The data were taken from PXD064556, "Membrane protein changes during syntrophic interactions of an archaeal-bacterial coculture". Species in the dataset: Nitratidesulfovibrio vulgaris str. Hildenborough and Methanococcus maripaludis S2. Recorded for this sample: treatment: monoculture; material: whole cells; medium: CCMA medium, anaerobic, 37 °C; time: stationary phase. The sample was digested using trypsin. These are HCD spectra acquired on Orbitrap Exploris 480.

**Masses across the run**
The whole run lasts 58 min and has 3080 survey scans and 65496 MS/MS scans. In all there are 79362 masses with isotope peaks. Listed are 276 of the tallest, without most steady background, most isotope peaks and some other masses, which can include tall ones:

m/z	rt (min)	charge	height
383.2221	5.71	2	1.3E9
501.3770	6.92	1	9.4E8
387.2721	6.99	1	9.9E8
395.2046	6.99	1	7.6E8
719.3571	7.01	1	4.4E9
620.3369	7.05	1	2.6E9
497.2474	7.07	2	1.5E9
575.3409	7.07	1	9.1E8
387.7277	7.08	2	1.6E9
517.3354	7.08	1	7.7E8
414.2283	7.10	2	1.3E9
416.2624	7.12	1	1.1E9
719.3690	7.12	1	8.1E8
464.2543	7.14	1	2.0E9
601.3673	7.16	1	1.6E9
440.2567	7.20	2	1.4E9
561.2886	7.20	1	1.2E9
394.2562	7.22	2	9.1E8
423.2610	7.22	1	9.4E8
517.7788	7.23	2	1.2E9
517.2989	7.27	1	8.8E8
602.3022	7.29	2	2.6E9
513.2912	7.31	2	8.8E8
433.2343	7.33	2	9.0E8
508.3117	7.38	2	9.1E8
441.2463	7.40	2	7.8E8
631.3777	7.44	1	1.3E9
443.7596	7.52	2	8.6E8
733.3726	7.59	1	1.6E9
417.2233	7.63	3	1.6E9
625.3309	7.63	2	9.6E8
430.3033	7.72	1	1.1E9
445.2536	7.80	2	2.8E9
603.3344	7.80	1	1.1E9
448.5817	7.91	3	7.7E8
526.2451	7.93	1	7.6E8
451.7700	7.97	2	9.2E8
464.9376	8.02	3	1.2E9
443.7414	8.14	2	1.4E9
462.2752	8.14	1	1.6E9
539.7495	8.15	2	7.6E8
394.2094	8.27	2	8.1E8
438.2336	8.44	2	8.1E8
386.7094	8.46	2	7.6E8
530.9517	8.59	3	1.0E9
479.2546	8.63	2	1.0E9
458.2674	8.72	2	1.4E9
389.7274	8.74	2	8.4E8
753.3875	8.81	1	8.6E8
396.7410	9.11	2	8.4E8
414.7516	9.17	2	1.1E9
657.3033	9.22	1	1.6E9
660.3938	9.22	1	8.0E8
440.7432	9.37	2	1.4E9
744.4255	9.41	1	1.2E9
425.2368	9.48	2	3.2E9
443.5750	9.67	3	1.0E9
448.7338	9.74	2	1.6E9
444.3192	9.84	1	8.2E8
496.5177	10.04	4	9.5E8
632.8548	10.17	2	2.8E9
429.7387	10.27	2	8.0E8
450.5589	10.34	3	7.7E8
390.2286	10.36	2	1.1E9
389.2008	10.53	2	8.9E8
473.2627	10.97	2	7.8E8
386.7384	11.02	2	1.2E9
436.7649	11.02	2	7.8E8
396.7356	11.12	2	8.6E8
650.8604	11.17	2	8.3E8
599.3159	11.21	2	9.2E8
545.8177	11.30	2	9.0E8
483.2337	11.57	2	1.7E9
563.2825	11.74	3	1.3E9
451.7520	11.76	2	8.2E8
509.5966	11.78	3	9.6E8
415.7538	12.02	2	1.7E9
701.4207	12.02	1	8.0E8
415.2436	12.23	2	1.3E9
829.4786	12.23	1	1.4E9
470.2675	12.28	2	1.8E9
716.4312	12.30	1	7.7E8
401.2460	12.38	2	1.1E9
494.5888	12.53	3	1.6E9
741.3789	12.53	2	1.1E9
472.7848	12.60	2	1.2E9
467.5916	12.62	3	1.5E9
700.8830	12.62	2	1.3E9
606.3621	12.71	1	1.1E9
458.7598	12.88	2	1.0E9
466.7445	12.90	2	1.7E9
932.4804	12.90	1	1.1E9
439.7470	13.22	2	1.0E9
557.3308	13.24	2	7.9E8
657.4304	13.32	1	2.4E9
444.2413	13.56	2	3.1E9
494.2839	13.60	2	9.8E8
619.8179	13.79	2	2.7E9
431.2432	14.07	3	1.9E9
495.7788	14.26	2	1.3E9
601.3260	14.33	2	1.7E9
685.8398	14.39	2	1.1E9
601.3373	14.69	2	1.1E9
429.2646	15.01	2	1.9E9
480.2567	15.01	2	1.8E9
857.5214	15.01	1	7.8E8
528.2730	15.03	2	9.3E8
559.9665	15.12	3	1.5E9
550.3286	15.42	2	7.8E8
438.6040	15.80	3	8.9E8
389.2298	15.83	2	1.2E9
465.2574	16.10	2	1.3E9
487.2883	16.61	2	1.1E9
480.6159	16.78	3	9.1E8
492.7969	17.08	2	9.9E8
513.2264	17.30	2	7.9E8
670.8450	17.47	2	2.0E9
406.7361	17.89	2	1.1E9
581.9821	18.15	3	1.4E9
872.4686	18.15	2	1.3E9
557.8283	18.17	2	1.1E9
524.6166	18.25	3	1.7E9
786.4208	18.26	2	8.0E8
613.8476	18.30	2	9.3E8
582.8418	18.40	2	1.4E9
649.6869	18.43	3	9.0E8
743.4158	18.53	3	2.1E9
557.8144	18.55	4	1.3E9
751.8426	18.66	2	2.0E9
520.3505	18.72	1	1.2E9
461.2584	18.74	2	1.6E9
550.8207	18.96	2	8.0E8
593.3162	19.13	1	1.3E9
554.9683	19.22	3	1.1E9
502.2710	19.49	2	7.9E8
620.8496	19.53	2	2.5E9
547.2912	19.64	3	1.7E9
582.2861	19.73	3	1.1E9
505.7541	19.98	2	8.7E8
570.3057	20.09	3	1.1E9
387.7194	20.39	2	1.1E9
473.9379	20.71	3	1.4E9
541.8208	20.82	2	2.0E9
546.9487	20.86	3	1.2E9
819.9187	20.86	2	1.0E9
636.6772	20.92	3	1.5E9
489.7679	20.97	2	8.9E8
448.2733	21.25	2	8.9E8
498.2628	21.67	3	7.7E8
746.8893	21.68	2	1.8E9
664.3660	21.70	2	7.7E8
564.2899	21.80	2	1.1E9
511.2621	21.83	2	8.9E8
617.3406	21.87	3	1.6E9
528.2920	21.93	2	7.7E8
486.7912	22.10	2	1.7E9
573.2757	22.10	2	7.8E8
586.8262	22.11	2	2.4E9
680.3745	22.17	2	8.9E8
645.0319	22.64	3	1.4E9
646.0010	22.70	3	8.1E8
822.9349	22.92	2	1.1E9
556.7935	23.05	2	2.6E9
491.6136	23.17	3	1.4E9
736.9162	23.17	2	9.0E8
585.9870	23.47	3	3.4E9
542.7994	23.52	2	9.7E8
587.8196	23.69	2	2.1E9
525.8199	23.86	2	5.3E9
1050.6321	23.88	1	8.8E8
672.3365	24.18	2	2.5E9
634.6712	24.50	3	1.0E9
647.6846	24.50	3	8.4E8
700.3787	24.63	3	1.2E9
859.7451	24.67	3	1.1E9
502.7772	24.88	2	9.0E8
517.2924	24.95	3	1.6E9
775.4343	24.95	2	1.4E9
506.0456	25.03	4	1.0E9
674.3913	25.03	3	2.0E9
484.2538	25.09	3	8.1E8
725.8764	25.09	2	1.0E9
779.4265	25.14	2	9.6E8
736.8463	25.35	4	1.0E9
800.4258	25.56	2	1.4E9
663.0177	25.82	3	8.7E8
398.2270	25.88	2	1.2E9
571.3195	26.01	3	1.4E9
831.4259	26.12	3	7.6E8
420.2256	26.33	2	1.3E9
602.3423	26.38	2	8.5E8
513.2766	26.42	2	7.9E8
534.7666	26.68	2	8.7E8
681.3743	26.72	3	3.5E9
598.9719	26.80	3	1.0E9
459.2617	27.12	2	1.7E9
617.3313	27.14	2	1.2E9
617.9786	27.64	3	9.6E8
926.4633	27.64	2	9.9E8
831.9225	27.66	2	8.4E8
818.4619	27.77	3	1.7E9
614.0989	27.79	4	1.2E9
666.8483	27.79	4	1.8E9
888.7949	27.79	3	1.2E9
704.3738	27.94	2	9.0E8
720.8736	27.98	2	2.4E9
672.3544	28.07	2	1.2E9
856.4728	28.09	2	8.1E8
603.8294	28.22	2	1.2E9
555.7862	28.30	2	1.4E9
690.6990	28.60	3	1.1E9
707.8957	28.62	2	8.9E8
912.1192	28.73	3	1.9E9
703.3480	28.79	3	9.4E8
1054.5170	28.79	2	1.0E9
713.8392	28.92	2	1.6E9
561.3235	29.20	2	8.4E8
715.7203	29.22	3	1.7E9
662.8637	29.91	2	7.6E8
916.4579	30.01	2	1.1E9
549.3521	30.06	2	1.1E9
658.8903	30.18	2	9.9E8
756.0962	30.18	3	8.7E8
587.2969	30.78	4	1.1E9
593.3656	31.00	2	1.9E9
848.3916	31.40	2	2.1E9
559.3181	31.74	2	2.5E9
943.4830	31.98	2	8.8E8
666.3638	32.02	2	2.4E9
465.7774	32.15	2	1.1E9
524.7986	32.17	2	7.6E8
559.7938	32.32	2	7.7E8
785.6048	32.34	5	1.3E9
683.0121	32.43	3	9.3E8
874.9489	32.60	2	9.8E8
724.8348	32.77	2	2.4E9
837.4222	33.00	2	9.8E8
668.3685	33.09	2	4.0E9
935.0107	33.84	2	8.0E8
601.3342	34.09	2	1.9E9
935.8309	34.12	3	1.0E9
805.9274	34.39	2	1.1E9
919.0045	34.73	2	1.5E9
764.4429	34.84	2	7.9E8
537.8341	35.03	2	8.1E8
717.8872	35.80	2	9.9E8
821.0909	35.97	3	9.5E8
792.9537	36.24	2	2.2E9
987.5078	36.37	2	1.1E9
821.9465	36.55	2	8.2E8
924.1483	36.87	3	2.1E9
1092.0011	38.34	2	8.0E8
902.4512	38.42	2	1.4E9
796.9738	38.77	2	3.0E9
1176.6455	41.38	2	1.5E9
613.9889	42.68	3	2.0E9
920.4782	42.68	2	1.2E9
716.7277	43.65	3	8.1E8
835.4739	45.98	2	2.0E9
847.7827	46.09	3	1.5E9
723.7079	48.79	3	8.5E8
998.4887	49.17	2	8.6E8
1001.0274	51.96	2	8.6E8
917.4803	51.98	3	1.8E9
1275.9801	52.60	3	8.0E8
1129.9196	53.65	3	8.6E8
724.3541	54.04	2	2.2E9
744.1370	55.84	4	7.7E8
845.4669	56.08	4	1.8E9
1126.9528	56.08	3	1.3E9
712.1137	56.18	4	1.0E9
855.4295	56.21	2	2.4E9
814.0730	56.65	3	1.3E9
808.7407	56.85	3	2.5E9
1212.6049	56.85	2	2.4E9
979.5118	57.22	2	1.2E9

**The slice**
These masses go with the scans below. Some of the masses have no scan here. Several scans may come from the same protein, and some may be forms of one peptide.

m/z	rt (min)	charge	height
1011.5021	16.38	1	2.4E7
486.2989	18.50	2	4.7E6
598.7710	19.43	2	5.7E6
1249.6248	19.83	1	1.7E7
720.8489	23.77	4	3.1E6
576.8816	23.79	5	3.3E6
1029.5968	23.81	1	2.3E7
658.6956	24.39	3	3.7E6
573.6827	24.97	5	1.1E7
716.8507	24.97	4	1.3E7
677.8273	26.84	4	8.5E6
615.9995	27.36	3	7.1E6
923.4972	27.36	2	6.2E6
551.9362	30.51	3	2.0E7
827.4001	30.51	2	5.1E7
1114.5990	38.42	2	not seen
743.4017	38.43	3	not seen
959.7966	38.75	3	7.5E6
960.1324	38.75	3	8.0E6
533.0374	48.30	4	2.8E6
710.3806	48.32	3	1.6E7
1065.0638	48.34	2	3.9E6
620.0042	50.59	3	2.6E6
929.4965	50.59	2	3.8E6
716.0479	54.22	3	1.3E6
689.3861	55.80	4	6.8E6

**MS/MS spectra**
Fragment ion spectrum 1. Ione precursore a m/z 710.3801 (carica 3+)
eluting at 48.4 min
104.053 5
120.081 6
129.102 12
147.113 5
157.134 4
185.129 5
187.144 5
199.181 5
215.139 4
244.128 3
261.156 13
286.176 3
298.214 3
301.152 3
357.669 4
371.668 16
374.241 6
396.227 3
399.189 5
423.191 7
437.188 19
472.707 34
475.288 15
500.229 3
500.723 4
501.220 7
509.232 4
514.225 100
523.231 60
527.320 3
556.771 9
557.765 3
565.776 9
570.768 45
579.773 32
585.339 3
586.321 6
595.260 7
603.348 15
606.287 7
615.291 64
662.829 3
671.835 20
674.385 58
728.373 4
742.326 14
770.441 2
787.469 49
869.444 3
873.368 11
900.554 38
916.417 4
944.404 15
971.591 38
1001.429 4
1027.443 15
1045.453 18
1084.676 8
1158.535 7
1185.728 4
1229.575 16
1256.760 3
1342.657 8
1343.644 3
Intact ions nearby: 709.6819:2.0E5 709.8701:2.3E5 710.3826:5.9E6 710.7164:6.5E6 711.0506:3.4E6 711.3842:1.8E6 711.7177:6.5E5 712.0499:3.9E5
Explained peaks: 147.11 y(1); 261.16 y(2); 374.24 y(3); 475.29 y(4); 603.35 y(5); 674.39 y(6); 787.47 y(7); 900.55 y(8); 971.59 y(9); 1084.68 y(10); 1185.73 y(11); 1256.76 y(12); 595.26 b(5); 742.33 b(6); 371.67 b(6)++; 873.37 b(7); 437.19 b(7)++; 944.40 b(8); 472.71 b(8)++; 1045.45 b(9); 523.23 b(9)++; 1158.54 b(10); 579.77 b(10)++; 1229.58 b(11); 615.29 b(11)++; 1342.66 b(12); 671.84 b(12)++; 728.37 b(13)++; 129.10 y(1)-H2O; 244.13 y(2)-NH3; 585.34 y(5)-H2O; 586.32 y(5)-NH3; 770.44 y(7)-NH3; 1027.44 b(9)-H2O; 514.23 b(9)-H2O++; 570.77 b(10)-H2O++; 606.29 b(11)-H2O++; 662.83 b(12)-H2O++; 869.44 b(16)-H2O++; 916.42 a(8); 157.13 int LA-CO; 185.13 int LA; 187.14 int TL-CO; 215.14 int TL; 286.18 int ATL; 298.21 int LAL; 301.15 int AQT; 104.05 Imm-M; 120.08 Imm-F
Potential peptides:
1) DRHGEFMATLALIAQTLNK - almost certain

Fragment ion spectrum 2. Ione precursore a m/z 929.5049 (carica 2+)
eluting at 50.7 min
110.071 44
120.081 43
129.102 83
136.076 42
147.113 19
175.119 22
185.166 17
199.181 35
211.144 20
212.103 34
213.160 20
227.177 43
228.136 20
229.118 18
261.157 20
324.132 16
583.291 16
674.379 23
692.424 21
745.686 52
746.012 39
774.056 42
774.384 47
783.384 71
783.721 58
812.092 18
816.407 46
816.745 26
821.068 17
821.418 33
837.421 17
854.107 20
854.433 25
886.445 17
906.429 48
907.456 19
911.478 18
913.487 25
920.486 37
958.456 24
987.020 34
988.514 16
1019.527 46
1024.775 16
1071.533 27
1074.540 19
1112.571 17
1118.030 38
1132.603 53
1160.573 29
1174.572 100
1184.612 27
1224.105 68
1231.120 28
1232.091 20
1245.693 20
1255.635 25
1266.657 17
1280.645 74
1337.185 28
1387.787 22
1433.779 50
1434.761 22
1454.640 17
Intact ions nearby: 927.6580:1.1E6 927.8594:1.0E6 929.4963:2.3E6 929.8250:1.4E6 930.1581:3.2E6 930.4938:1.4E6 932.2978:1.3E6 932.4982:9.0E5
Compared with scan 1, this peptide measures about 271.12 Da lighter. Shared peaks include scan 1's y(1), y(2) and y(6). Shifted by that mass: that scan's b(5) to 324.13 (b(3) here), b(11) to 958.46 (b(9) here), b(12) to 1071.53 (b(10) here).
Explained peaks: 147.11 y(1); 261.16 y(2); 674.38 y(6); 1387.79 y(13); 324.13 b(3); 958.46 b(9); 1071.53 b(10); 1184.61 b(11); 1255.64 b(12); 129.10 y(1)-H2O; 920.49 precursor-H2O++; 110.07 Imm-H; 120.08 Imm-F
Potential peptides:
1) HGEFMATLALIAQTLNK - almost certain

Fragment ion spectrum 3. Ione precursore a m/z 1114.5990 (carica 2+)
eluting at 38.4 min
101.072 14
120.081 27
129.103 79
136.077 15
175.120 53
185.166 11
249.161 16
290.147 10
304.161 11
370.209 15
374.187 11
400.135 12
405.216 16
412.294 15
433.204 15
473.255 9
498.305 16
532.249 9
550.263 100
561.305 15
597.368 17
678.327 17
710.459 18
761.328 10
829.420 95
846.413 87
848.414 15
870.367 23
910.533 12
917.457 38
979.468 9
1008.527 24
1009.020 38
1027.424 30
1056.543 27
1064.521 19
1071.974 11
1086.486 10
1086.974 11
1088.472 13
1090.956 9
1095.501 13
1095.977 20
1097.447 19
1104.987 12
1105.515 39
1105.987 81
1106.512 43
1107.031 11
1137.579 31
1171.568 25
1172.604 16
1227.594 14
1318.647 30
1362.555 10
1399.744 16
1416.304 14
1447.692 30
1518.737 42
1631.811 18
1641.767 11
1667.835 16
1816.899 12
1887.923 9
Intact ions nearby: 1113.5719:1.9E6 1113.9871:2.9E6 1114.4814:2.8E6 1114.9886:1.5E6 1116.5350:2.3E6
Explained peaks: 175.12 y(1); 304.16 y(2); 433.20 y(3); 829.42 y(6); 1056.54 y(8); 1171.57 y(9); 1318.65 y(10); 1447.69 y(11); 1518.74 y(12); 1631.81 y(13); 1816.90 y(15); 1887.92 y(16); 1008.53 y(17)++; 412.29 b(4); 597.37 b(6); 710.46 b(7); 910.53 b(9); 1399.74 b(13); 185.17 a(2); 370.21 int ANAL; 120.08 Imm-F; 1009.02 y(17)++ isotope
Potential peptides:
1) IVKANALAEFDNIPLWEER - almost certain

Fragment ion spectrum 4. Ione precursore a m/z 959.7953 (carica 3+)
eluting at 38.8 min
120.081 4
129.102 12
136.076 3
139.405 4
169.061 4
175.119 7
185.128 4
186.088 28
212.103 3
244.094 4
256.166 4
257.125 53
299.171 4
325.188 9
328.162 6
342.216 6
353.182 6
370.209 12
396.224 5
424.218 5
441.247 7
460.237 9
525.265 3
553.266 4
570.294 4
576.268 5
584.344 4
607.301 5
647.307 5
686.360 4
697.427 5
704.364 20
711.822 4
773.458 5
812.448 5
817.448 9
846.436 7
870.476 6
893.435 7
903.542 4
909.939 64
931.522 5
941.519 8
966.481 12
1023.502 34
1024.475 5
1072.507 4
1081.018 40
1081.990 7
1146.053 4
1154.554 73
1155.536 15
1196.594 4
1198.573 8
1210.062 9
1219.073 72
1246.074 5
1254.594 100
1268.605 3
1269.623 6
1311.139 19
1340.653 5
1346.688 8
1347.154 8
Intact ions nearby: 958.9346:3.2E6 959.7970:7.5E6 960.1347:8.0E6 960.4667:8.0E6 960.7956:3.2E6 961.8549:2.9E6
Explained peaks: 175.12 y(1); 893.44 y(8); 647.31 y(11)++; 711.82 y(12)++; 909.94 y(15)++; 966.48 y(16)++; 1023.50 y(17)++; 1081.02 y(18)++; 1154.55 y(19)++; 1219.07 y(20)++; 1254.59 y(21)++; 1311.14 y(22)++; 186.09 b(2); 257.13 b(3); 370.21 b(4); 441.25 b(5); 570.29 b(6); 1072.51 y(18)-NH3++; 1210.06 y(20)-H2O++; 1246.07 y(21)-NH3++; 169.06 b(2)-NH3; 353.18 b(4)-NH3; 424.22 b(5)-NH3; 553.27 b(6)-NH3; 342.22 a(4); 185.13 int AL; 256.17 int ALA; 299.17 int NAL; 325.19 int NIP; 120.08 Imm-F
Potential peptides:
1) ANALAEFDNIPLWEERDLTNSSSER - almost certain

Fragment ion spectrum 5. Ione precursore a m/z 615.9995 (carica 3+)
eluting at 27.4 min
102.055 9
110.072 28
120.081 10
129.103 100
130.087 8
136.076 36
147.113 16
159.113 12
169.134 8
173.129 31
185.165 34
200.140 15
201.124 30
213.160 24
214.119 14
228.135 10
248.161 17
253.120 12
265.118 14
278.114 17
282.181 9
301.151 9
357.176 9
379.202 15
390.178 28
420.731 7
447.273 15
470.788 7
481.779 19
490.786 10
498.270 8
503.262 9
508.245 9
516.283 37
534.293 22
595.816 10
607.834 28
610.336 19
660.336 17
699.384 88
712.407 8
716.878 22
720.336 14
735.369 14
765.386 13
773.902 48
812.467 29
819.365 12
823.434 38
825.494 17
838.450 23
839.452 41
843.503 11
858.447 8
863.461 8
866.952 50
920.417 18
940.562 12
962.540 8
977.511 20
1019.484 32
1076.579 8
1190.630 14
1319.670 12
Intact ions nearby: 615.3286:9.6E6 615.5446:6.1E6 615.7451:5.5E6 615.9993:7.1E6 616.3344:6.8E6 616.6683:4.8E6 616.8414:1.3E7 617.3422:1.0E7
Explained peaks: 147.11 y(1); 248.16 y(2); 379.20 y(3); 508.25 y(4); 735.37 y(6); 863.46 y(7); 977.51 y(8); 1076.58 y(9); 1190.63 y(10); 595.82 y(10)++; 1319.67 y(11); 660.34 y(11)++; 716.88 y(12)++; 773.90 y(13)++; 823.43 y(14)++; 866.95 y(15)++; 201.12 b(2); 129.10 y(1)-H2O; 130.09 y(1)-NH3; 765.39 y(13)-NH3++; 282.18 b(3)-H2O; 173.13 a(2); 301.15 int SVN; 357.18 int NLE; 102.06 Imm-E
Potential peptides:
1) LSVNLENVNKNLEMTK - almost certain

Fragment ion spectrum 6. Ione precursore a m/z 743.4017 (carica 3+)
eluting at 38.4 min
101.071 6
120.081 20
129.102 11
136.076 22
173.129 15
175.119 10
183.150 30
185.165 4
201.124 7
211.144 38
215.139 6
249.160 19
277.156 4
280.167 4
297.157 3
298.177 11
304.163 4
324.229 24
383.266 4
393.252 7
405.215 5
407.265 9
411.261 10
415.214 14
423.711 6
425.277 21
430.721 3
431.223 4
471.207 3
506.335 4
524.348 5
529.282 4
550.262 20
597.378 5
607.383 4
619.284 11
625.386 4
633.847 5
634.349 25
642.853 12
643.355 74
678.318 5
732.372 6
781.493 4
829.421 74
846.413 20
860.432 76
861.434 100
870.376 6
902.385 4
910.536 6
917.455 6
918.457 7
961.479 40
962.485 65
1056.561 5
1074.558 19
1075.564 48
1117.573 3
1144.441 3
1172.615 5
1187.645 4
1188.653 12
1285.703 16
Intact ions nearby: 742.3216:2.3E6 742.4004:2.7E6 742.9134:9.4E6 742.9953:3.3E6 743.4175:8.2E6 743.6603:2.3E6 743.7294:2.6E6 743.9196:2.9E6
Same neutral mass as scan 3, at another charge and at about the same time. Recurring here: that scan's b(6), b(9), y(1), y(2) and y(6).
Explained peaks: 175.12 y(1); 304.16 y(2); 619.28 y(4); 732.37 y(5); 829.42 y(6); 415.21 y(6)++; 597.38 b(6); 781.49 b(8); 910.54 b(9); 324.23 b(3)-NH3; 185.17 a(2); 120.08 Imm-F
Potential peptides:
1) IVKANALAEFDNIPLWEER - almost certain
Another precursor seems to contribute: SLPLLTPMSEIAGR/2 at m/z 742.91, with 201.12 b(2); 298.18 b(3); 411.26 b(4); 524.35 b(5); 860.43 y(8); 961.48 y(9); 1074.56 y(10); 1187.65 y(11)

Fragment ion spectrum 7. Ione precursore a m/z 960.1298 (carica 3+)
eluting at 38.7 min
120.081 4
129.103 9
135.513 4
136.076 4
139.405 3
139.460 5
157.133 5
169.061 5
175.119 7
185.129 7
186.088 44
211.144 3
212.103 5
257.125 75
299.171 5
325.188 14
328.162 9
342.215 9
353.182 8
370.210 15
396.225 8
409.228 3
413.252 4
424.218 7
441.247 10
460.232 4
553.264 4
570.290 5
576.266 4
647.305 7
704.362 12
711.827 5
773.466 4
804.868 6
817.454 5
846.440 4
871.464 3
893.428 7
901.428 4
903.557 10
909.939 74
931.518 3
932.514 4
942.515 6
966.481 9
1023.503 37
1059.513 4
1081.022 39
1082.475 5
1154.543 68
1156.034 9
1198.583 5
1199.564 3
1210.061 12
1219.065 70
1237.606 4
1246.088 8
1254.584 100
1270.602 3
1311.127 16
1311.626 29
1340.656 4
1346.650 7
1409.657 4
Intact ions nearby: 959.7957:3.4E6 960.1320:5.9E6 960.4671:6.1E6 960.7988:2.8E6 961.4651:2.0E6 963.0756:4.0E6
Explained peaks: 175.12 y(1); 893.43 y(8); 647.31 y(11)++; 711.83 y(12)++; 804.87 y(13)++; 909.94 y(15)++; 966.48 y(16)++; 1023.50 y(17)++; 1081.02 y(18)++; 1154.54 y(19)++; 1219.07 y(20)++; 1254.58 y(21)++; 1311.13 y(22)++; 1346.65 y(23)++; 186.09 b(2); 257.13 b(3); 370.21 b(4); 441.25 b(5); 570.29 b(6); 1059.51 b(10); 901.43 y(15)-NH3++; 1210.06 y(20)-H2O++; 1246.09 y(21)-NH3++; 169.06 b(2)-NH3; 353.18 b(4)-NH3; 424.22 b(5)-NH3; 553.26 b(6)-NH3; 342.22 a(4); 413.25 a(5); 157.13 int AL-CO; 185.13 int AL; 211.14 int IP; 299.17 int NAL; 325.19 int NIP; 120.08 Imm-F; 1311.63 y(22)++ isotope
Potential peptides:
1) ANALAEFDNIPLWEERDLTNSSSER with an M+1 precursor - almost certain

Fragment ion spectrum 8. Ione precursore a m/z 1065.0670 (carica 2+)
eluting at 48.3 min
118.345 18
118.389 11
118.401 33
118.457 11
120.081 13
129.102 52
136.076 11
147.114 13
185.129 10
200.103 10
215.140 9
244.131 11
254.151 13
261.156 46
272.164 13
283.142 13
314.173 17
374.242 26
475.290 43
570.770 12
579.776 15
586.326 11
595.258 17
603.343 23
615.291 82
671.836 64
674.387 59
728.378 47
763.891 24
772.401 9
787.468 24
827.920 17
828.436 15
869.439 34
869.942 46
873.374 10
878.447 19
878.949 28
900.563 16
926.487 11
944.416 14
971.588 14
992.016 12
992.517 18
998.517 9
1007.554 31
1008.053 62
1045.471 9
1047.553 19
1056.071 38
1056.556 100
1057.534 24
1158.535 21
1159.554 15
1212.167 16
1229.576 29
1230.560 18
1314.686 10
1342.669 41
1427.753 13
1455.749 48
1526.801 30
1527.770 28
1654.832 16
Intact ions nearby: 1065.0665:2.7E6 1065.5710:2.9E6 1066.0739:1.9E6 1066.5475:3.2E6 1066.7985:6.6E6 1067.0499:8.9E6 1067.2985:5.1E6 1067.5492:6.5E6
The same neutral mass as scan 1, in a different charge state and at about the same time. Recurring here: that scan's y(2), y(3), y(4), y(5), y(6), y(7), y(8) and y(9).
Explained peaks: 147.11 y(1); 261.16 y(2); 374.24 y(3); 475.29 y(4); 603.34 y(5); 674.39 y(6); 787.47 y(7); 900.56 y(8); 971.59 y(9); 1007.55 y(18)++; 595.26 b(5); 873.37 b(7); 944.42 b(8); 1045.47 b(9); 1158.54 b(10); 579.78 b(10)++; 1229.58 b(11); 615.29 b(11)++; 1342.67 b(12); 671.84 b(12)++; 1455.75 b(13); 728.38 b(13)++; 1526.80 b(14); 763.89 b(14)++; 1654.83 b(15); 827.92 b(15)++; 878.45 b(16)++; 992.02 b(18)++; 129.10 y(1)-H2O; 244.13 y(2)-NH3; 586.33 y(5)-NH3; 570.77 b(10)-H2O++; 869.44 b(16)-H2O++; 869.94 b(16)-NH3++; 926.49 b(17)-NH3++; 1427.75 a(13); 1056.07 precursor-H2O++; 1056.56 precursor-NH3++; 185.13 int LA; 200.10 int AQ; 215.14 int TL; 120.08 Imm-F; 878.95 b(16)++ isotope; 992.52 b(18)++ isotope; 1008.05 y(18)++ isotope
Potential peptides:
1) DRHGEFMATLALIAQTLNK - almost certain

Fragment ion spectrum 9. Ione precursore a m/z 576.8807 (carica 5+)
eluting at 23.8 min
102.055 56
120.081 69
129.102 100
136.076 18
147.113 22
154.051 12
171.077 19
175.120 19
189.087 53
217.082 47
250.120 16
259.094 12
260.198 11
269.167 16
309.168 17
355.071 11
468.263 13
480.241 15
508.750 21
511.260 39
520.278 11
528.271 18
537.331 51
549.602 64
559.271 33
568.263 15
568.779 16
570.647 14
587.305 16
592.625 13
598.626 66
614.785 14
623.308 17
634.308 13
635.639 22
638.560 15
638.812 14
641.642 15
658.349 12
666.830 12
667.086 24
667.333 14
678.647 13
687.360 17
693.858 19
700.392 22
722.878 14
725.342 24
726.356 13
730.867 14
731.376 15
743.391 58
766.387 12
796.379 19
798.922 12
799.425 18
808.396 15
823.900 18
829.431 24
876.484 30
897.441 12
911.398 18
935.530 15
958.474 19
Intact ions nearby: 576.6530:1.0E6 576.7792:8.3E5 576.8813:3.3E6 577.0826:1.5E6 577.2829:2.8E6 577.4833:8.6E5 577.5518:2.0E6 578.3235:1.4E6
Explained peaks: 175.12 y(1); 537.33 y(4); 269.17 y(4)++; 480.24 y(8)++; 508.75 y(9)++; 559.27 y(10)++; 623.31 y(11)++; 687.36 y(12)++; 730.87 y(13)++; 766.39 y(14)++; 511.26 y(14)+++; 823.90 y(15)++; 549.60 y(15)+++; 897.44 y(16)++; 598.63 y(16)+++; 641.64 y(17)+++; 217.08 b(2); 587.31 b(5); 700.39 b(6); 829.43 b(7); 958.47 b(8); 667.33 y(5)-NH3; 614.79 y(11)-NH3++; 189.09 a(2); 259.09 int EE; 102.06 Imm-E; 120.08 Imm-F
Potential peptides:
1) SEIKELEEEFDASKQTGSSTM(ox)PHKR - almost certain

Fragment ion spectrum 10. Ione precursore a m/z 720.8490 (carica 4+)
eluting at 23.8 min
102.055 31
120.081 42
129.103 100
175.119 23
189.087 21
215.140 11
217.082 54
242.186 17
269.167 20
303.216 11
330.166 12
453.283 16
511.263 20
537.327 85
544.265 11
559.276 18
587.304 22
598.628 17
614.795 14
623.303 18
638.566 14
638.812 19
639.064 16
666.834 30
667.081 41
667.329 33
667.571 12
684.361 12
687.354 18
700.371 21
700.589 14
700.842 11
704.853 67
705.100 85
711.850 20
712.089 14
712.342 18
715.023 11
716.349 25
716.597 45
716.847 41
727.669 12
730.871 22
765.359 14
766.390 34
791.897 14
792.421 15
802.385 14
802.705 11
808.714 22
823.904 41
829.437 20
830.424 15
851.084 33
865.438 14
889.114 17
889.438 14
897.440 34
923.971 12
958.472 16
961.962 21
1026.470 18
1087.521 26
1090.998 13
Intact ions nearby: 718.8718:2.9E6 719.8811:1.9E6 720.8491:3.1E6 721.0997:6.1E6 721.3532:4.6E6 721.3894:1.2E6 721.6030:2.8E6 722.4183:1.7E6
The same neutral mass as scan 9, in a different charge state and at about the same time. Shared peaks include that scan's y(11)++, y(12)++, y(13)++, y(14)++, y(14)+++, y(15)++, y(16)++ and y(16)+++.
Explained peaks: 175.12 y(1); 303.22 y(2); 537.33 y(4); 269.17 y(4)++; 684.36 y(5); 559.28 y(10)++; 623.30 y(11)++; 687.35 y(12)++; 730.87 y(13)++; 766.39 y(14)++; 511.26 y(14)+++; 823.90 y(15)++; 897.44 y(16)++; 598.63 y(16)+++; 961.96 y(17)++; 1026.47 y(18)++; 1091.00 y(19)++; 727.67 y(19)+++; 765.36 y(20)+++; 851.08 y(22)+++; 666.83 y(23)++++; 217.08 b(2); 330.17 b(3); 587.30 b(5); 829.44 b(7); 958.47 b(8); 1087.52 b(9); 544.27 b(9)++; 667.33 y(5)-NH3; 614.80 y(11)-NH3++; 791.90 y(15)-CH4SO++; 865.44 y(16)-CH4SO++; 189.09 a(2); 704.85 precursor-CH4SO++++; 716.35 precursor-H2O++++; 716.60 precursor-NH3++++; 242.19 int IK; 102.06 Imm-E; 120.08 Imm-F; 667.08 y(23)++++ isotope; 705.10 precursor-CH4SO++++ isotope; 716.85 precursor-NH3++++ isotope
Potential peptides:
1) SEIKELEEEFDASKQTGSSTM(ox)PHKR - almost certain

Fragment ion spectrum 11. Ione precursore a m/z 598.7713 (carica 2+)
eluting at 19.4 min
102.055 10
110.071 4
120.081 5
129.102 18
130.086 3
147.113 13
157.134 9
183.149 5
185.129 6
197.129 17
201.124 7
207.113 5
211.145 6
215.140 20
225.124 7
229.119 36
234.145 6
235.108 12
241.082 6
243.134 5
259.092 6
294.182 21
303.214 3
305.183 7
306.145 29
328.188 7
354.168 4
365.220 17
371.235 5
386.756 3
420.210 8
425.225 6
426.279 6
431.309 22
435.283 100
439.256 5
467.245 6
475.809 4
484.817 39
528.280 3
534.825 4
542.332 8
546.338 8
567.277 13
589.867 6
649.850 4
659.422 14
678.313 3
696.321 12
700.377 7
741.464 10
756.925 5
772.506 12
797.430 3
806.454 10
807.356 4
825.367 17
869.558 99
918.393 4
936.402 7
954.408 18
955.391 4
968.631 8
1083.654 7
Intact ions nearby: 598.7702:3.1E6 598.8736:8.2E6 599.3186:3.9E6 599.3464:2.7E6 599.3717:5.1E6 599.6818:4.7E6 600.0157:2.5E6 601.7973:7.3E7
Explained peaks: 147.11 y(1); 234.15 y(2); 305.18 y(3); 420.21 y(4); 567.28 y(5); 696.32 y(6); 825.37 y(7); 954.41 y(8); 243.13 b(2); 129.10 y(1)-H2O; 130.09 y(1)-NH3; 678.31 y(6)-H2O; 807.36 y(7)-H2O; 936.40 y(8)-H2O; 225.12 b(2)-H2O; 354.17 b(3)-H2O; 102.06 a(1); 215.14 a(2); 120.08 Imm-F
Potential peptides:
1) ELEEEFDASK - almost certain
Another precursor seems to contribute: IDVPLIDKRK/2 at m/z 598.87, with 229.12 b(2); 303.21 y(2); 328.19 b(3); 431.31 y(3); 546.34 y(4); 659.42 y(5); 772.51 y(6); 869.56 y(7); 968.63 y(8); 1083.65 y(9)

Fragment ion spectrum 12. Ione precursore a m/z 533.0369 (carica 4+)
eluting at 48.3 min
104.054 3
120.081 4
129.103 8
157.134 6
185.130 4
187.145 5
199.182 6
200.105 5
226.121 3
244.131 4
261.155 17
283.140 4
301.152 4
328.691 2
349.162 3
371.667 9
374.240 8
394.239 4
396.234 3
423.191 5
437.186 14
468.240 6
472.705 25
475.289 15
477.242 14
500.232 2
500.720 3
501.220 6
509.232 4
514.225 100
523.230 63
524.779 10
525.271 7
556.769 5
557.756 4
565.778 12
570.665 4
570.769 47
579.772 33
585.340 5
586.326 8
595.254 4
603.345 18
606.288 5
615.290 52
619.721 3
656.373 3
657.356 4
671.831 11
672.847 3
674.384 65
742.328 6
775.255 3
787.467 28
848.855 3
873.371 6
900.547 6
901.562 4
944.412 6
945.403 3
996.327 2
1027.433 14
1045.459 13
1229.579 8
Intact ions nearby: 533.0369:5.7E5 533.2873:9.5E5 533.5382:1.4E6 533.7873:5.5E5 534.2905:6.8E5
The same neutral mass as scan 1, in a different charge state and at about the same time. Shared peaks include that scan's b(12)++, y(2), y(3), y(4), y(5), y(6), y(7) and y(8).
Explained peaks: 261.16 y(2); 374.24 y(3); 475.29 y(4); 603.35 y(5); 674.38 y(6); 787.47 y(7); 394.24 y(7)++; 900.55 y(8); 595.25 b(5); 742.33 b(6); 371.67 b(6)++; 873.37 b(7); 437.19 b(7)++; 944.41 b(8); 472.71 b(8)++; 1045.46 b(9); 523.23 b(9)++; 349.16 b(9)+++; 579.77 b(10)++; 1229.58 b(11); 615.29 b(11)++; 671.83 b(12)++; 129.10 y(1)-H2O; 244.13 y(2)-NH3; 585.34 y(5)-H2O; 586.33 y(5)-NH3; 656.37 y(6)-H2O; 657.36 y(6)-NH3; 328.69 y(6)-H2O++; 1027.43 b(9)-H2O; 514.23 b(9)-H2O++; 570.77 b(10)-H2O++; 606.29 b(11)-H2O++; 157.13 int LA-CO; 185.13 int LA; 200.11 int AQ; 283.14 int AQT-H2O; 301.15 int AQT; 104.05 Imm-M; 120.08 Imm-F
Potential peptides:
1) DRHGEFMATLALIAQTLNK - almost certain

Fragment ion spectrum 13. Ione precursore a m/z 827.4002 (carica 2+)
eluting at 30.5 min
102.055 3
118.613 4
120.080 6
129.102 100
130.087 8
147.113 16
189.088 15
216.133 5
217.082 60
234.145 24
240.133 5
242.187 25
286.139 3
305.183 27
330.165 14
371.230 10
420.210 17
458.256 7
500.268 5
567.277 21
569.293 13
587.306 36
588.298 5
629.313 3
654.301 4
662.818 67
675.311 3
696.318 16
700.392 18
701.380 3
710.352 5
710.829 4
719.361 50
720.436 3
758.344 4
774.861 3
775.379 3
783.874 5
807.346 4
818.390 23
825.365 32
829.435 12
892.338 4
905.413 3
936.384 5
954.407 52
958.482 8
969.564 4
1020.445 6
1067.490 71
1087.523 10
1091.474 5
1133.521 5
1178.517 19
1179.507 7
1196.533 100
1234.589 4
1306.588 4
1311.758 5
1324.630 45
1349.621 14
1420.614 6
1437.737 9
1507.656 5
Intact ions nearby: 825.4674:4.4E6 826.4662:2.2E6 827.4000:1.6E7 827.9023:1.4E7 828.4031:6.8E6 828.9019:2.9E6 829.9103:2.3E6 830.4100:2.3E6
Compared with scan 11, the neutral mass is about 457.26 Da heavier. The peaks in common include scan 11's y(1), y(2), y(3), y(4), y(5), y(6), y(7) and y(8). Shifted by that mass: scan 11's b(2) to 700.39 (b(6) here).
Explained peaks: 147.11 y(1); 234.15 y(2); 305.18 y(3); 420.21 y(4); 567.28 y(5); 696.32 y(6); 825.37 y(7); 954.41 y(8); 1067.49 y(9); 1196.53 y(10); 1324.63 y(11); 662.82 y(11)++; 719.36 y(12)++; 783.87 y(13)++; 217.08 b(2); 330.17 b(3); 458.26 b(4); 587.31 b(5); 700.39 b(6); 829.44 b(7); 958.48 b(8); 1087.52 b(9); 1234.59 b(10); 1349.62 b(11); 675.31 b(11)++; 710.83 b(12)++; 129.10 y(1)-H2O; 130.09 y(1)-NH3; 216.13 y(2)-H2O; 807.35 y(7)-H2O; 1178.52 y(10)-H2O; 1179.51 y(10)-NH3; 654.30 y(11)-NH3++; 710.35 y(12)-H2O++; 569.29 b(5)-H2O; 189.09 a(2); 818.39 precursor-H2O++; 242.19 int IK; 371.23 int EIK; 102.06 Imm-E; 120.08 Imm-F
Potential peptides:
1) SEIKELEEEFDASK - almost certain

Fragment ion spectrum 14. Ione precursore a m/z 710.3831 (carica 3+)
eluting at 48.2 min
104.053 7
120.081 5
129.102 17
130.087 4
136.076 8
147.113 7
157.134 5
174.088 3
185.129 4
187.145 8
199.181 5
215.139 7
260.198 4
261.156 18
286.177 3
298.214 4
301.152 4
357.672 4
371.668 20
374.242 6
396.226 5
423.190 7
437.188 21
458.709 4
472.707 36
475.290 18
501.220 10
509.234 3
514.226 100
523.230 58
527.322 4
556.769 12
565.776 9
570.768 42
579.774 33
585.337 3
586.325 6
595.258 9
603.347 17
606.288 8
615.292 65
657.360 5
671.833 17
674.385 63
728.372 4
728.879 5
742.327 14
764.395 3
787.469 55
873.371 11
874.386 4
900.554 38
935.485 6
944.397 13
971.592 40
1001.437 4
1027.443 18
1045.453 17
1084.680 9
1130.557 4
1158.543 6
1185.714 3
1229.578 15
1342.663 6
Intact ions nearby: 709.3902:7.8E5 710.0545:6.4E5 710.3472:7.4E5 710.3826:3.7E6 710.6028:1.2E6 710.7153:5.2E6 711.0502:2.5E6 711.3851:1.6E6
The same neutral mass as scan 8, at another charge and at about the same time. Recurring here: scan 8's y(2), y(3), y(4), y(5), y(6), y(7), y(8) and y(9).
Explained peaks: 147.11 y(1); 261.16 y(2); 374.24 y(3); 475.29 y(4); 603.35 y(5); 674.39 y(6); 787.47 y(7); 900.55 y(8); 971.59 y(9); 1084.68 y(10); 1185.71 y(11); 595.26 b(5); 742.33 b(6); 371.67 b(6)++; 873.37 b(7); 437.19 b(7)++; 472.71 b(8)++; 1045.45 b(9); 523.23 b(9)++; 1158.54 b(10); 579.77 b(10)++; 1229.58 b(11); 615.29 b(11)++; 1342.66 b(12); 671.83 b(12)++; 728.37 b(13)++; 129.10 y(1)-H2O; 130.09 y(1)-NH3; 585.34 y(5)-H2O; 586.33 y(5)-NH3; 657.36 y(6)-NH3; 1027.44 b(9)-H2O; 514.23 b(9)-H2O++; 570.77 b(10)-H2O++; 606.29 b(11)-H2O++; 157.13 int LA-CO; 185.13 int LA; 187.15 int TL-CO; 215.14 int TL; 286.18 int ATL; 298.21 int LAL; 301.15 int AQT; 104.05 Imm-M; 120.08 Imm-F; 728.88 b(13)++ isotope
Potential peptides:
1) DRHGEFMATLALIAQTLNK - almost certain

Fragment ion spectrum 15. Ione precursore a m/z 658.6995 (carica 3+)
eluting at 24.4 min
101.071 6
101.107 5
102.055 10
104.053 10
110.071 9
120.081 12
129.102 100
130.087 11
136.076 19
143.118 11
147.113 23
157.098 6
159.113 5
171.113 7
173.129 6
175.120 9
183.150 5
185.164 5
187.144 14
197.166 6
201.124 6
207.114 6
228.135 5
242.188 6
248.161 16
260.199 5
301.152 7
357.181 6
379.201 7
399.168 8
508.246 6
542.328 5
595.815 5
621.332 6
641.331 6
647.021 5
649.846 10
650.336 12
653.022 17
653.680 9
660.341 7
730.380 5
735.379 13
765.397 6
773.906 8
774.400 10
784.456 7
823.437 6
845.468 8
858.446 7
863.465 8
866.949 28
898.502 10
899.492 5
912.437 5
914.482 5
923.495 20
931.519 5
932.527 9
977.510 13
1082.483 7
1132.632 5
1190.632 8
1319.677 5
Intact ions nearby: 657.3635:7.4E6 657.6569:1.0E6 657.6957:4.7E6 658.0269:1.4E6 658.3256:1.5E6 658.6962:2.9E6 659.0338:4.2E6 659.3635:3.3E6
Against scan 5, the neutral mass is about 128.10 Da heavier. The peaks in common include scan 5's y(8), y(10), y(10)++, y(11), y(11)++, y(13)++, y(14)++ and y(15)++.
Explained peaks: 147.11 y(1); 248.16 y(2); 379.20 y(3); 508.25 y(4); 621.33 y(5); 735.38 y(6); 863.47 y(7); 977.51 y(8); 1190.63 y(10); 595.82 y(10)++; 1319.68 y(11); 660.34 y(11)++; 773.91 y(13)++; 823.44 y(14)++; 866.95 y(15)++; 923.50 y(16)++; 242.19 b(2); 542.33 b(5); 784.46 b(7); 898.50 b(8); 914.48 b(16)++; 129.10 y(1)-H2O; 130.09 y(1)-NH3; 845.47 y(7)-H2O; 765.40 y(13)-NH3++; 858.45 y(15)-NH3++; 101.11 a(1); 653.02 precursor-NH3+++; 173.13 int LS-CO; 201.12 int LS; 228.14 int NL; 301.15 int SVN; 357.18 int NLE; 102.06 Imm-E; 104.05 Imm-M
Potential peptides:
1) KLSVNLENVNKNLEMTK - almost certain

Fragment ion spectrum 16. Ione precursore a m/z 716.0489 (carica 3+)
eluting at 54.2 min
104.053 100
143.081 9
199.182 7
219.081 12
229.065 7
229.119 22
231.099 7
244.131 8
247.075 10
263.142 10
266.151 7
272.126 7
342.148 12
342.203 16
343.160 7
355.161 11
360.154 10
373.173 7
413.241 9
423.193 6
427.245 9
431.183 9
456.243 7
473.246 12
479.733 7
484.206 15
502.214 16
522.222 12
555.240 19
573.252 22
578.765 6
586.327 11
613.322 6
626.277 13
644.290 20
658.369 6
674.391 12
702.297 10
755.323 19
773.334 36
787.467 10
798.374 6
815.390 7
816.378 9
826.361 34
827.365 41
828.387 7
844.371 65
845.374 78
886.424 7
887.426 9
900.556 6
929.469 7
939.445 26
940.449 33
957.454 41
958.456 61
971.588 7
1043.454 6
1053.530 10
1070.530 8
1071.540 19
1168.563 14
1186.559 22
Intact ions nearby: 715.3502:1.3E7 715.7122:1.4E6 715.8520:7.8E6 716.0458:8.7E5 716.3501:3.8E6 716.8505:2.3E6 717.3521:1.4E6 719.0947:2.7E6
Explained peaks: 674.39 y(6); 787.47 y(7); 900.56 y(8); 971.59 y(9); 244.13 y(2)-NH3; 586.33 y(5)-NH3; 1043.45 b(9)-H2O; 522.22 b(9)-H2O++; 578.77 b(10)-H2O++; 104.05 Imm-M
Potential peptides:
1) DRHGEFM(ox)ATLALIAQTLNK with an M+1 precursor - about even
2) DRH(ox)GEFMATLALIAQTLNK with an M+1 precursor - less likely

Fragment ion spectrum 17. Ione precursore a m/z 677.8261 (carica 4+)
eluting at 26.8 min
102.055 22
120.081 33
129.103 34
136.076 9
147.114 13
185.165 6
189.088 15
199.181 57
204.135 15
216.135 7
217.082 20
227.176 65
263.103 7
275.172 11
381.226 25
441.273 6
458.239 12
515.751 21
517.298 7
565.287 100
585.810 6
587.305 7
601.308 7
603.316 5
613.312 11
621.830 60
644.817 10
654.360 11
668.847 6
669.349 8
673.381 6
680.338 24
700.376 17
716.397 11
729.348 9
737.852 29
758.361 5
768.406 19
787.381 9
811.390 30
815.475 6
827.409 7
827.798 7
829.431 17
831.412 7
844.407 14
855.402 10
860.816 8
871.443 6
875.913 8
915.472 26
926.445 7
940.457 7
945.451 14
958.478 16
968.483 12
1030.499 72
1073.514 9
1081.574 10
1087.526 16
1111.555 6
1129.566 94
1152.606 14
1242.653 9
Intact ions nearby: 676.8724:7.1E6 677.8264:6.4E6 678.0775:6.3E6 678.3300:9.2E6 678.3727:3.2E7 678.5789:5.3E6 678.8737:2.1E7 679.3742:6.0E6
Relative to scan 13, the neutral mass is about 1054.49 Da heavier. Recurring here: scan 13's b(2), b(5), b(6), b(7), b(8), b(9) and y(1).
Explained peaks: 147.11 y(1); 381.23 y(3); 613.31 y(5); 787.38 y(7); 844.41 y(8); 945.45 y(9); 1073.51 y(10); 601.31 y(11)++; 644.82 y(12)++; 680.34 y(13)++; 737.85 y(14)++; 811.39 y(15)++; 875.91 y(16)++; 831.41 y(22)+++; 217.08 b(2); 587.31 b(5); 700.38 b(6); 829.43 b(7); 958.48 b(8); 1087.53 b(9); 129.10 y(1)-H2O; 729.35 y(14)-NH3++; 940.46 b(8)-H2O; 189.09 a(2); 102.06 Imm-E; 120.08 Imm-F
Potential peptides:
1) SEIKELEEEFDASKQTGSSTMPHK - almost certain
Another precursor seems to contribute: ILVDFNHELAGK/2 at m/z 678.37, with 204.14 y(2); 227.18 b(2); 275.17 y(3); 441.27 b(4); 517.30 y(5); 654.36 y(6); 768.41 y(7); 915.47 y(8); 968.48 b(8); 1030.50 y(9); 1081.57 b(9); 1129.57 y(10); 1152.61 b(10); 1242.65 y(11)

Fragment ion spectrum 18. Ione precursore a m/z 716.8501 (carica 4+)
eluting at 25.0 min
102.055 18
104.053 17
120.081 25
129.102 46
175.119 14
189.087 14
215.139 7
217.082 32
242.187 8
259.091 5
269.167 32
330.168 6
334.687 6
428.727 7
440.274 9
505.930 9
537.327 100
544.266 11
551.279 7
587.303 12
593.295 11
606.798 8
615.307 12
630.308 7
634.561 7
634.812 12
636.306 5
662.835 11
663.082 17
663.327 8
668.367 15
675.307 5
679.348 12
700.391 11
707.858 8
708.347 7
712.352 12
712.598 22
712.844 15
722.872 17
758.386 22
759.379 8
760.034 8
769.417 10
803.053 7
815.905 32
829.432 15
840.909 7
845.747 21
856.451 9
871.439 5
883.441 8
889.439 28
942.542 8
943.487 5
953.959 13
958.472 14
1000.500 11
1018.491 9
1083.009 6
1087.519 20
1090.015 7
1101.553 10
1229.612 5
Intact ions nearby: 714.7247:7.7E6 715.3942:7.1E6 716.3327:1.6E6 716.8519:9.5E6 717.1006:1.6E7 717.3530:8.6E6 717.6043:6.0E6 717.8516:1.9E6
Against scan 10, the neutral mass is about 16.00 Da lighter. Recurring here: that scan's b(5), b(7), b(8), b(9), b(9)++, y(1), y(4) and y(4)++. Shifted by that mass, divided by the ion's charge: that scan's y(5) to 668.37, y(10)++ to 551.28, y(11)++ to 615.31, y(12)++ to 679.35, y(13)++ to 722.87.
Explained peaks: 175.12 y(1); 440.27 y(3); 537.33 y(4); 269.17 y(4)++; 668.37 y(5); 334.69 y(5)++; 769.42 y(6); 856.45 y(7); 428.73 y(7)++; 943.49 y(8); 1000.50 y(9); 1101.55 y(10); 551.28 y(10)++; 1229.61 y(11); 615.31 y(11)++; 679.35 y(12)++; 722.87 y(13)++; 758.39 y(14)++; 505.93 y(14)+++; 815.91 y(15)++; 889.44 y(16)++; 593.30 y(16)+++; 953.96 y(17)++; 636.31 y(17)+++; 1018.49 y(18)++; 1083.01 y(19)++; 760.03 y(20)+++; 803.05 y(21)+++; 845.75 y(22)+++; 634.56 y(22)++++; 883.44 y(23)+++; 662.84 y(23)++++; 217.08 b(2); 330.17 b(3); 587.30 b(5); 700.39 b(6); 829.43 b(7); 958.47 b(8); 1087.52 b(9); 544.27 b(9)++; 675.31 b(11)++; 606.80 y(11)-NH3++; 1090.02 b(20)-H2O++; 189.09 a(2); 712.35 precursor-H2O++++; 712.60 precursor-NH3++++; 242.19 int IK; 259.09 int EE; 102.06 Imm-E; 104.05 Imm-M; 120.08 Imm-F; 634.81 y(22)++++ isotope; 663.08 y(23)++++ isotope; 712.84 precursor-NH3++++ isotope
Potential peptides:
1) SEIKELEEEFDASKQTGSSTMPHKR - almost certain

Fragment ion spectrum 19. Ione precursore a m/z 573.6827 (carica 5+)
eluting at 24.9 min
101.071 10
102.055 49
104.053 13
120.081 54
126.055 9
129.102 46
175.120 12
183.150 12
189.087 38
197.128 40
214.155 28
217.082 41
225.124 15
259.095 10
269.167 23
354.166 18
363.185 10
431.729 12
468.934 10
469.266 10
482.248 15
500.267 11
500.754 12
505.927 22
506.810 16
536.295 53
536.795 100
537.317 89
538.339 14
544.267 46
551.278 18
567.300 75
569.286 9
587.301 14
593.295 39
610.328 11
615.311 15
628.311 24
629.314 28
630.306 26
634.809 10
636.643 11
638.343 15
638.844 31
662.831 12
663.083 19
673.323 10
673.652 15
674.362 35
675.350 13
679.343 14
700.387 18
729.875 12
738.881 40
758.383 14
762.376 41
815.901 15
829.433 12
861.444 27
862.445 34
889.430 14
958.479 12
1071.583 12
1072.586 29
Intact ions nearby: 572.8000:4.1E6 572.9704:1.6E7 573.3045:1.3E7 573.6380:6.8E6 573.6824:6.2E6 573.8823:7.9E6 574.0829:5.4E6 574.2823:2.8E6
The same neutral mass as scan 18, at another charge and at about the same time. Shared peaks include that scan's y(10)++, y(11)++, y(12)++, y(14)++, y(14)+++, y(15)++, y(16)++ and y(16)+++.
Explained peaks: 175.12 y(1); 537.32 y(4); 269.17 y(4)++; 500.75 y(9)++; 551.28 y(10)++; 615.31 y(11)++; 679.34 y(12)++; 482.25 y(13)+++; 758.38 y(14)++; 505.93 y(14)+++; 815.90 y(15)++; 889.43 y(16)++; 593.30 y(16)+++; 217.08 b(2); 587.30 b(5); 700.39 b(6); 829.43 b(7); 958.48 b(8); 544.27 b(9)++; 569.29 b(5)-H2O; 189.09 a(2); 101.07 Imm-Q; 102.06 Imm-E; 104.05 Imm-M; 120.08 Imm-F
Potential peptides:
1) SEIKELEEEFDASKQTGSSTMPHKR - almost certain

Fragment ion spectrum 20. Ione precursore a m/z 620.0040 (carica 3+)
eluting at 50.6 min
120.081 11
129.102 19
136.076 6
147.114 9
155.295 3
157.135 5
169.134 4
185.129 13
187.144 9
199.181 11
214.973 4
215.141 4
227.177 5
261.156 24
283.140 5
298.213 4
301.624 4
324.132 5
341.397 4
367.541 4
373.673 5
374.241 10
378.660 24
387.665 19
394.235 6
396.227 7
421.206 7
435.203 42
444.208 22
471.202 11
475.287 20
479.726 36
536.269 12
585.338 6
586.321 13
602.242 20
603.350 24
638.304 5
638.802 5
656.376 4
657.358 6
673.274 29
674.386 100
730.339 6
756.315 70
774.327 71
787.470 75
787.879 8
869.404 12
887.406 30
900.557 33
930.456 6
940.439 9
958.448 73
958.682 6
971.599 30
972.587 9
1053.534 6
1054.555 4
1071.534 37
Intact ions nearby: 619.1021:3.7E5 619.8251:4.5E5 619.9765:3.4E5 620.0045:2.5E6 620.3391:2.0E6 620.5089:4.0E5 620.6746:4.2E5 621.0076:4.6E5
The same neutral mass as scan 2, at another charge and at about the same time. Shared peaks include scan 2's b(3), b(9), b(10), y(1), y(2) and y(6).
Explained peaks: 147.11 y(1); 261.16 y(2); 374.24 y(3); 475.29 y(4); 603.35 y(5); 674.39 y(6); 787.47 y(7); 394.24 y(7)++; 900.56 y(8); 971.60 y(9); 324.13 b(3); 471.20 b(4); 602.24 b(5); 301.62 b(5)++; 673.27 b(6); 774.33 b(7); 387.67 b(7)++; 887.41 b(8); 444.21 b(8)++; 958.45 b(9); 479.73 b(9)++; 1071.53 b(10); 536.27 b(10)++; 129.10 y(1)-H2O; 585.34 y(5)-H2O; 586.32 y(5)-NH3; 656.38 y(6)-H2O; 657.36 y(6)-NH3; 756.32 b(7)-H2O; 378.66 b(7)-H2O++; 869.40 b(8)-H2O; 435.20 b(8)-H2O++; 940.44 b(9)-H2O; 1053.53 b(10)-H2O; 930.46 a(9); 157.14 int LA-CO; 185.13 int LA; 187.14 int TL-CO; 199.18 int LI-CO; 215.14 int TL; 227.18 int LI; 298.21 int LAL; 120.08 Imm-F
Potential peptides:
1) HGEFMATLALIAQTLNK - almost certain

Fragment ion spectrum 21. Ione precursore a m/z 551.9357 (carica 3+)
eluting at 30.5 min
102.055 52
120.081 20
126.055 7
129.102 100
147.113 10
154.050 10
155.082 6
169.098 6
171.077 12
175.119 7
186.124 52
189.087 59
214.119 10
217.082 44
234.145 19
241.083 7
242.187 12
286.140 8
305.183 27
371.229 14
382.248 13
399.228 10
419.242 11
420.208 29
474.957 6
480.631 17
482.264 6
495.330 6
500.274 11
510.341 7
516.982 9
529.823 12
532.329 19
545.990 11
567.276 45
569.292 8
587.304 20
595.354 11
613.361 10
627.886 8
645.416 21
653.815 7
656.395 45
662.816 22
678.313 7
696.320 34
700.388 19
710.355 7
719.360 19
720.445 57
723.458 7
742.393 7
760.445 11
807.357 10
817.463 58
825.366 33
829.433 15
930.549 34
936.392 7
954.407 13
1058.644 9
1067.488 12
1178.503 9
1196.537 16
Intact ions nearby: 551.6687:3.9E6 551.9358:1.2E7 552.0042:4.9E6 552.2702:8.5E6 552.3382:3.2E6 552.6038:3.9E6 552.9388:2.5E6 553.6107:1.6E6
Same neutral mass as scan 13, at another charge and at about the same time. The peaks in common include scan 13's y(5), y(6), y(7), y(8), y(9), y(10), y(11)++ and y(12)++.
Explained peaks: 147.11 y(1); 234.15 y(2); 305.18 y(3); 420.21 y(4); 567.28 y(5); 696.32 y(6); 825.37 y(7); 954.41 y(8); 1067.49 y(9); 1196.54 y(10); 662.82 y(11)++; 719.36 y(12)++; 217.08 b(2); 587.30 b(5); 700.39 b(6); 829.43 b(7); 129.10 y(1)-H2O; 678.31 y(6)-H2O; 807.36 y(7)-H2O; 936.39 y(8)-H2O; 653.82 y(11)-H2O++; 710.36 y(12)-H2O++; 569.29 b(5)-H2O; 189.09 a(2); 242.19 int IK; 371.23 int EIK; 500.27 int EIKE; 102.06 Imm-E; 120.08 Imm-F
Potential peptides:
1) SEIKELEEEFDASK - almost certain
Another precursor seems to contribute: NVKGPVKLGDLIMLR/3 at m/z 551.67, with 175.12 y(1); 214.12 b(2); 419.24 y(3); 532.33 y(4); 595.35 b(6); 645.42 y(5); 760.45 y(6); 817.46 y(7); 930.55 y(8); 1058.64 y(9)

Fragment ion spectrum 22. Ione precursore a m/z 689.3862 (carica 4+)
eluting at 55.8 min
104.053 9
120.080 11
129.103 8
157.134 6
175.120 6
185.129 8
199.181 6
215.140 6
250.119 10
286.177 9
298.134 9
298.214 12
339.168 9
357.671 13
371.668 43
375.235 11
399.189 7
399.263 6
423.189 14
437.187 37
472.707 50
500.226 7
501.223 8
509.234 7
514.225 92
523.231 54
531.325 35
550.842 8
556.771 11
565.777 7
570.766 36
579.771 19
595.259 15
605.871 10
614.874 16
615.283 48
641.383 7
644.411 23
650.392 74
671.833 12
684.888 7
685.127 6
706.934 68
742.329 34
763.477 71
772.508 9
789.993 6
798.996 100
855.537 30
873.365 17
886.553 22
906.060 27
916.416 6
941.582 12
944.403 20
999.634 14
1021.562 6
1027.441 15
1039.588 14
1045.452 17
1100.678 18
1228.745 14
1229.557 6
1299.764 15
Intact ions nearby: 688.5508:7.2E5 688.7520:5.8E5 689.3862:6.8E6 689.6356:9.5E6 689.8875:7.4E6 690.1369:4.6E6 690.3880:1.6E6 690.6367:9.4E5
Compared with scan 14, the neutral mass is about 625.39 Da heavier. The peaks in common include scan 14's b(7), b(7)++, b(8)++, b(9), b(9)++, b(10)++, b(11)++ and b(12)++. Shifted by that mass: scan 14's y(1) to 772.51 (y(7) here), y(2) to 886.55 (y(8) here), y(3) to 999.63 (y(9) here), y(4) to 1100.68 (y(10) here), y(5) to 1228.75 (y(11) here).
Explained peaks: 175.12 y(1); 375.24 y(3); 531.33 y(5); 644.41 y(6); 772.51 y(7); 886.55 y(8); 999.63 y(9); 1100.68 y(10); 550.84 y(10)++; 1228.75 y(11); 614.87 y(11)++; 1299.76 y(12); 650.39 y(12)++; 706.93 y(13)++; 763.48 y(14)++; 799.00 y(15)++; 855.54 y(16)++; 906.06 y(17)++; 941.58 y(18)++; 595.26 b(5); 298.13 b(5)++; 742.33 b(6); 371.67 b(6)++; 873.37 b(7); 437.19 b(7)++; 944.40 b(8); 472.71 b(8)++; 1045.45 b(9); 523.23 b(9)++; 579.77 b(10)++; 615.28 b(11)++; 671.83 b(12)++; 605.87 y(11)-H2O++; 641.38 y(12)-H2O++; 789.99 y(15)-H2O++; 1027.44 b(9)-H2O; 514.23 b(9)-H2O++; 570.77 b(10)-H2O++; 916.42 a(8); 684.89 precursor-H2O++++; 685.13 precursor-NH3++++; 157.13 int LA-CO; 185.13 int LA; 215.14 int TL; 286.18 int ATL; 298.21 int LAL; 399.26 int TLAL; 104.05 Imm-M; 120.08 Imm-F
Potential peptides:
1) DRHGEFMATLALIAQTLNKIGVTVR - almost certain

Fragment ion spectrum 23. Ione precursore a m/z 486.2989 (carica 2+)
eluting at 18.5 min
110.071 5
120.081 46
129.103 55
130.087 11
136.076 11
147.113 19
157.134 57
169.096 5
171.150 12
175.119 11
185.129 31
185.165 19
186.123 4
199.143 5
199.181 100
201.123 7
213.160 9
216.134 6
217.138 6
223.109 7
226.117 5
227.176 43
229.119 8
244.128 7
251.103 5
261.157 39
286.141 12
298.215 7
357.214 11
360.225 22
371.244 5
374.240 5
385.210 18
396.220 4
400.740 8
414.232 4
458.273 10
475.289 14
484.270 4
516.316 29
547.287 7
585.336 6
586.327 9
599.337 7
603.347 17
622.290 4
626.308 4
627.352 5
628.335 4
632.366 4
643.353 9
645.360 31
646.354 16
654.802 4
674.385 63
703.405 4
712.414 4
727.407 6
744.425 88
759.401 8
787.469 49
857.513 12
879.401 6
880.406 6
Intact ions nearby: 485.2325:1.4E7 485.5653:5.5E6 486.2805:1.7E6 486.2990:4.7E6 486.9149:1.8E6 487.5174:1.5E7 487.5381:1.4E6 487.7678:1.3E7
Relative to scan 20, the neutral mass is about 886.41 Da lighter. The peaks in common include scan 20's y(1), y(2), y(3), y(4), y(5), y(6) and y(7). Shifted by that mass: scan 20's b(10) to 185.13 (b(2) here).
Explained peaks: 147.11 y(1); 261.16 y(2); 374.24 y(3); 475.29 y(4); 603.35 y(5); 674.39 y(6); 787.47 y(7); 185.13 b(2); 298.22 b(3); 129.10 y(1)-H2O; 130.09 y(1)-NH3; 244.13 y(2)-NH3; 357.21 y(3)-NH3; 585.34 y(5)-H2O; 586.33 y(5)-NH3; 157.13 a(2)
Potential peptides:
1) ALIAQTLNK - almost certain

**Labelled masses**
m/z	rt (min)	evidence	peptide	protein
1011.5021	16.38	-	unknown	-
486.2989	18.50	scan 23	ALIAQTLNK	purB
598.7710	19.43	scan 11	ELEEEFDASK	purB
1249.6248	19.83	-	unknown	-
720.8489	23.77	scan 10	SEIKELEEEFDASKQTGSSTM(ox)PHKR	purB
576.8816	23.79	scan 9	SEIKELEEEFDASKQTGSSTM(ox)PHKR	purB
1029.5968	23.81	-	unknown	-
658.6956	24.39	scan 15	KLSVNLENVNKNLEMTK	purB
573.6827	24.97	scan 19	SEIKELEEEFDASKQTGSSTMPHKR	purB
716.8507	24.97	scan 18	SEIKELEEEFDASKQTGSSTMPHKR	purB
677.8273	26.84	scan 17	SEIKELEEEFDASKQTGSSTMPHK	purB
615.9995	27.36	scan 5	LSVNLENVNKNLEMTK	purB
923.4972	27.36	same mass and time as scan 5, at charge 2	LSVNLENVNKNLEMTK	purB
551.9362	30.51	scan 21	SEIKELEEEFDASK	purB
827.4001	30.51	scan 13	SEIKELEEEFDASK	purB
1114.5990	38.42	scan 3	IVKANALAEFDNIPLWEER	purB
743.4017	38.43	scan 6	IVKANALAEFDNIPLWEER	purB
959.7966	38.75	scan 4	ANALAEFDNIPLWEERDLTNSSSER	purB
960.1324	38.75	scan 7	ANALAEFDNIPLWEERDLTNSSSER with an M+1 precursor	purB
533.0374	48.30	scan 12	DRHGEFMATLALIAQTLNK	purB
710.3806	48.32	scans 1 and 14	DRHGEFMATLALIAQTLNK	purB
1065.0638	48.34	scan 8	DRHGEFMATLALIAQTLNK	purB
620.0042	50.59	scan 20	HGEFMATLALIAQTLNK	purB
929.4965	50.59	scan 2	HGEFMATLALIAQTLNK	purB
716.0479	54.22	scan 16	DRHGEFM(ox)ATLALIAQTLNK with an M+1 precursor (uncertain)	purB, if the peptide is right
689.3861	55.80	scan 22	DRHGEFMATLALIAQTLNKIGVTVR	purB

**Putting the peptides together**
- Scans 1, 2, 3, 4, 5, 6, 7, 8, 9, 10, 11, 12, 13, 14, 15, 17, 18, 19, 20, 21, 22 and 23: 12 peptides of Adenylosuccinate lyase (purB, Q6LYM0). These scans cover residues 229-253, 258-282, 296-323 and 346-362 of its 449 residues. Scan 16 may belong here too.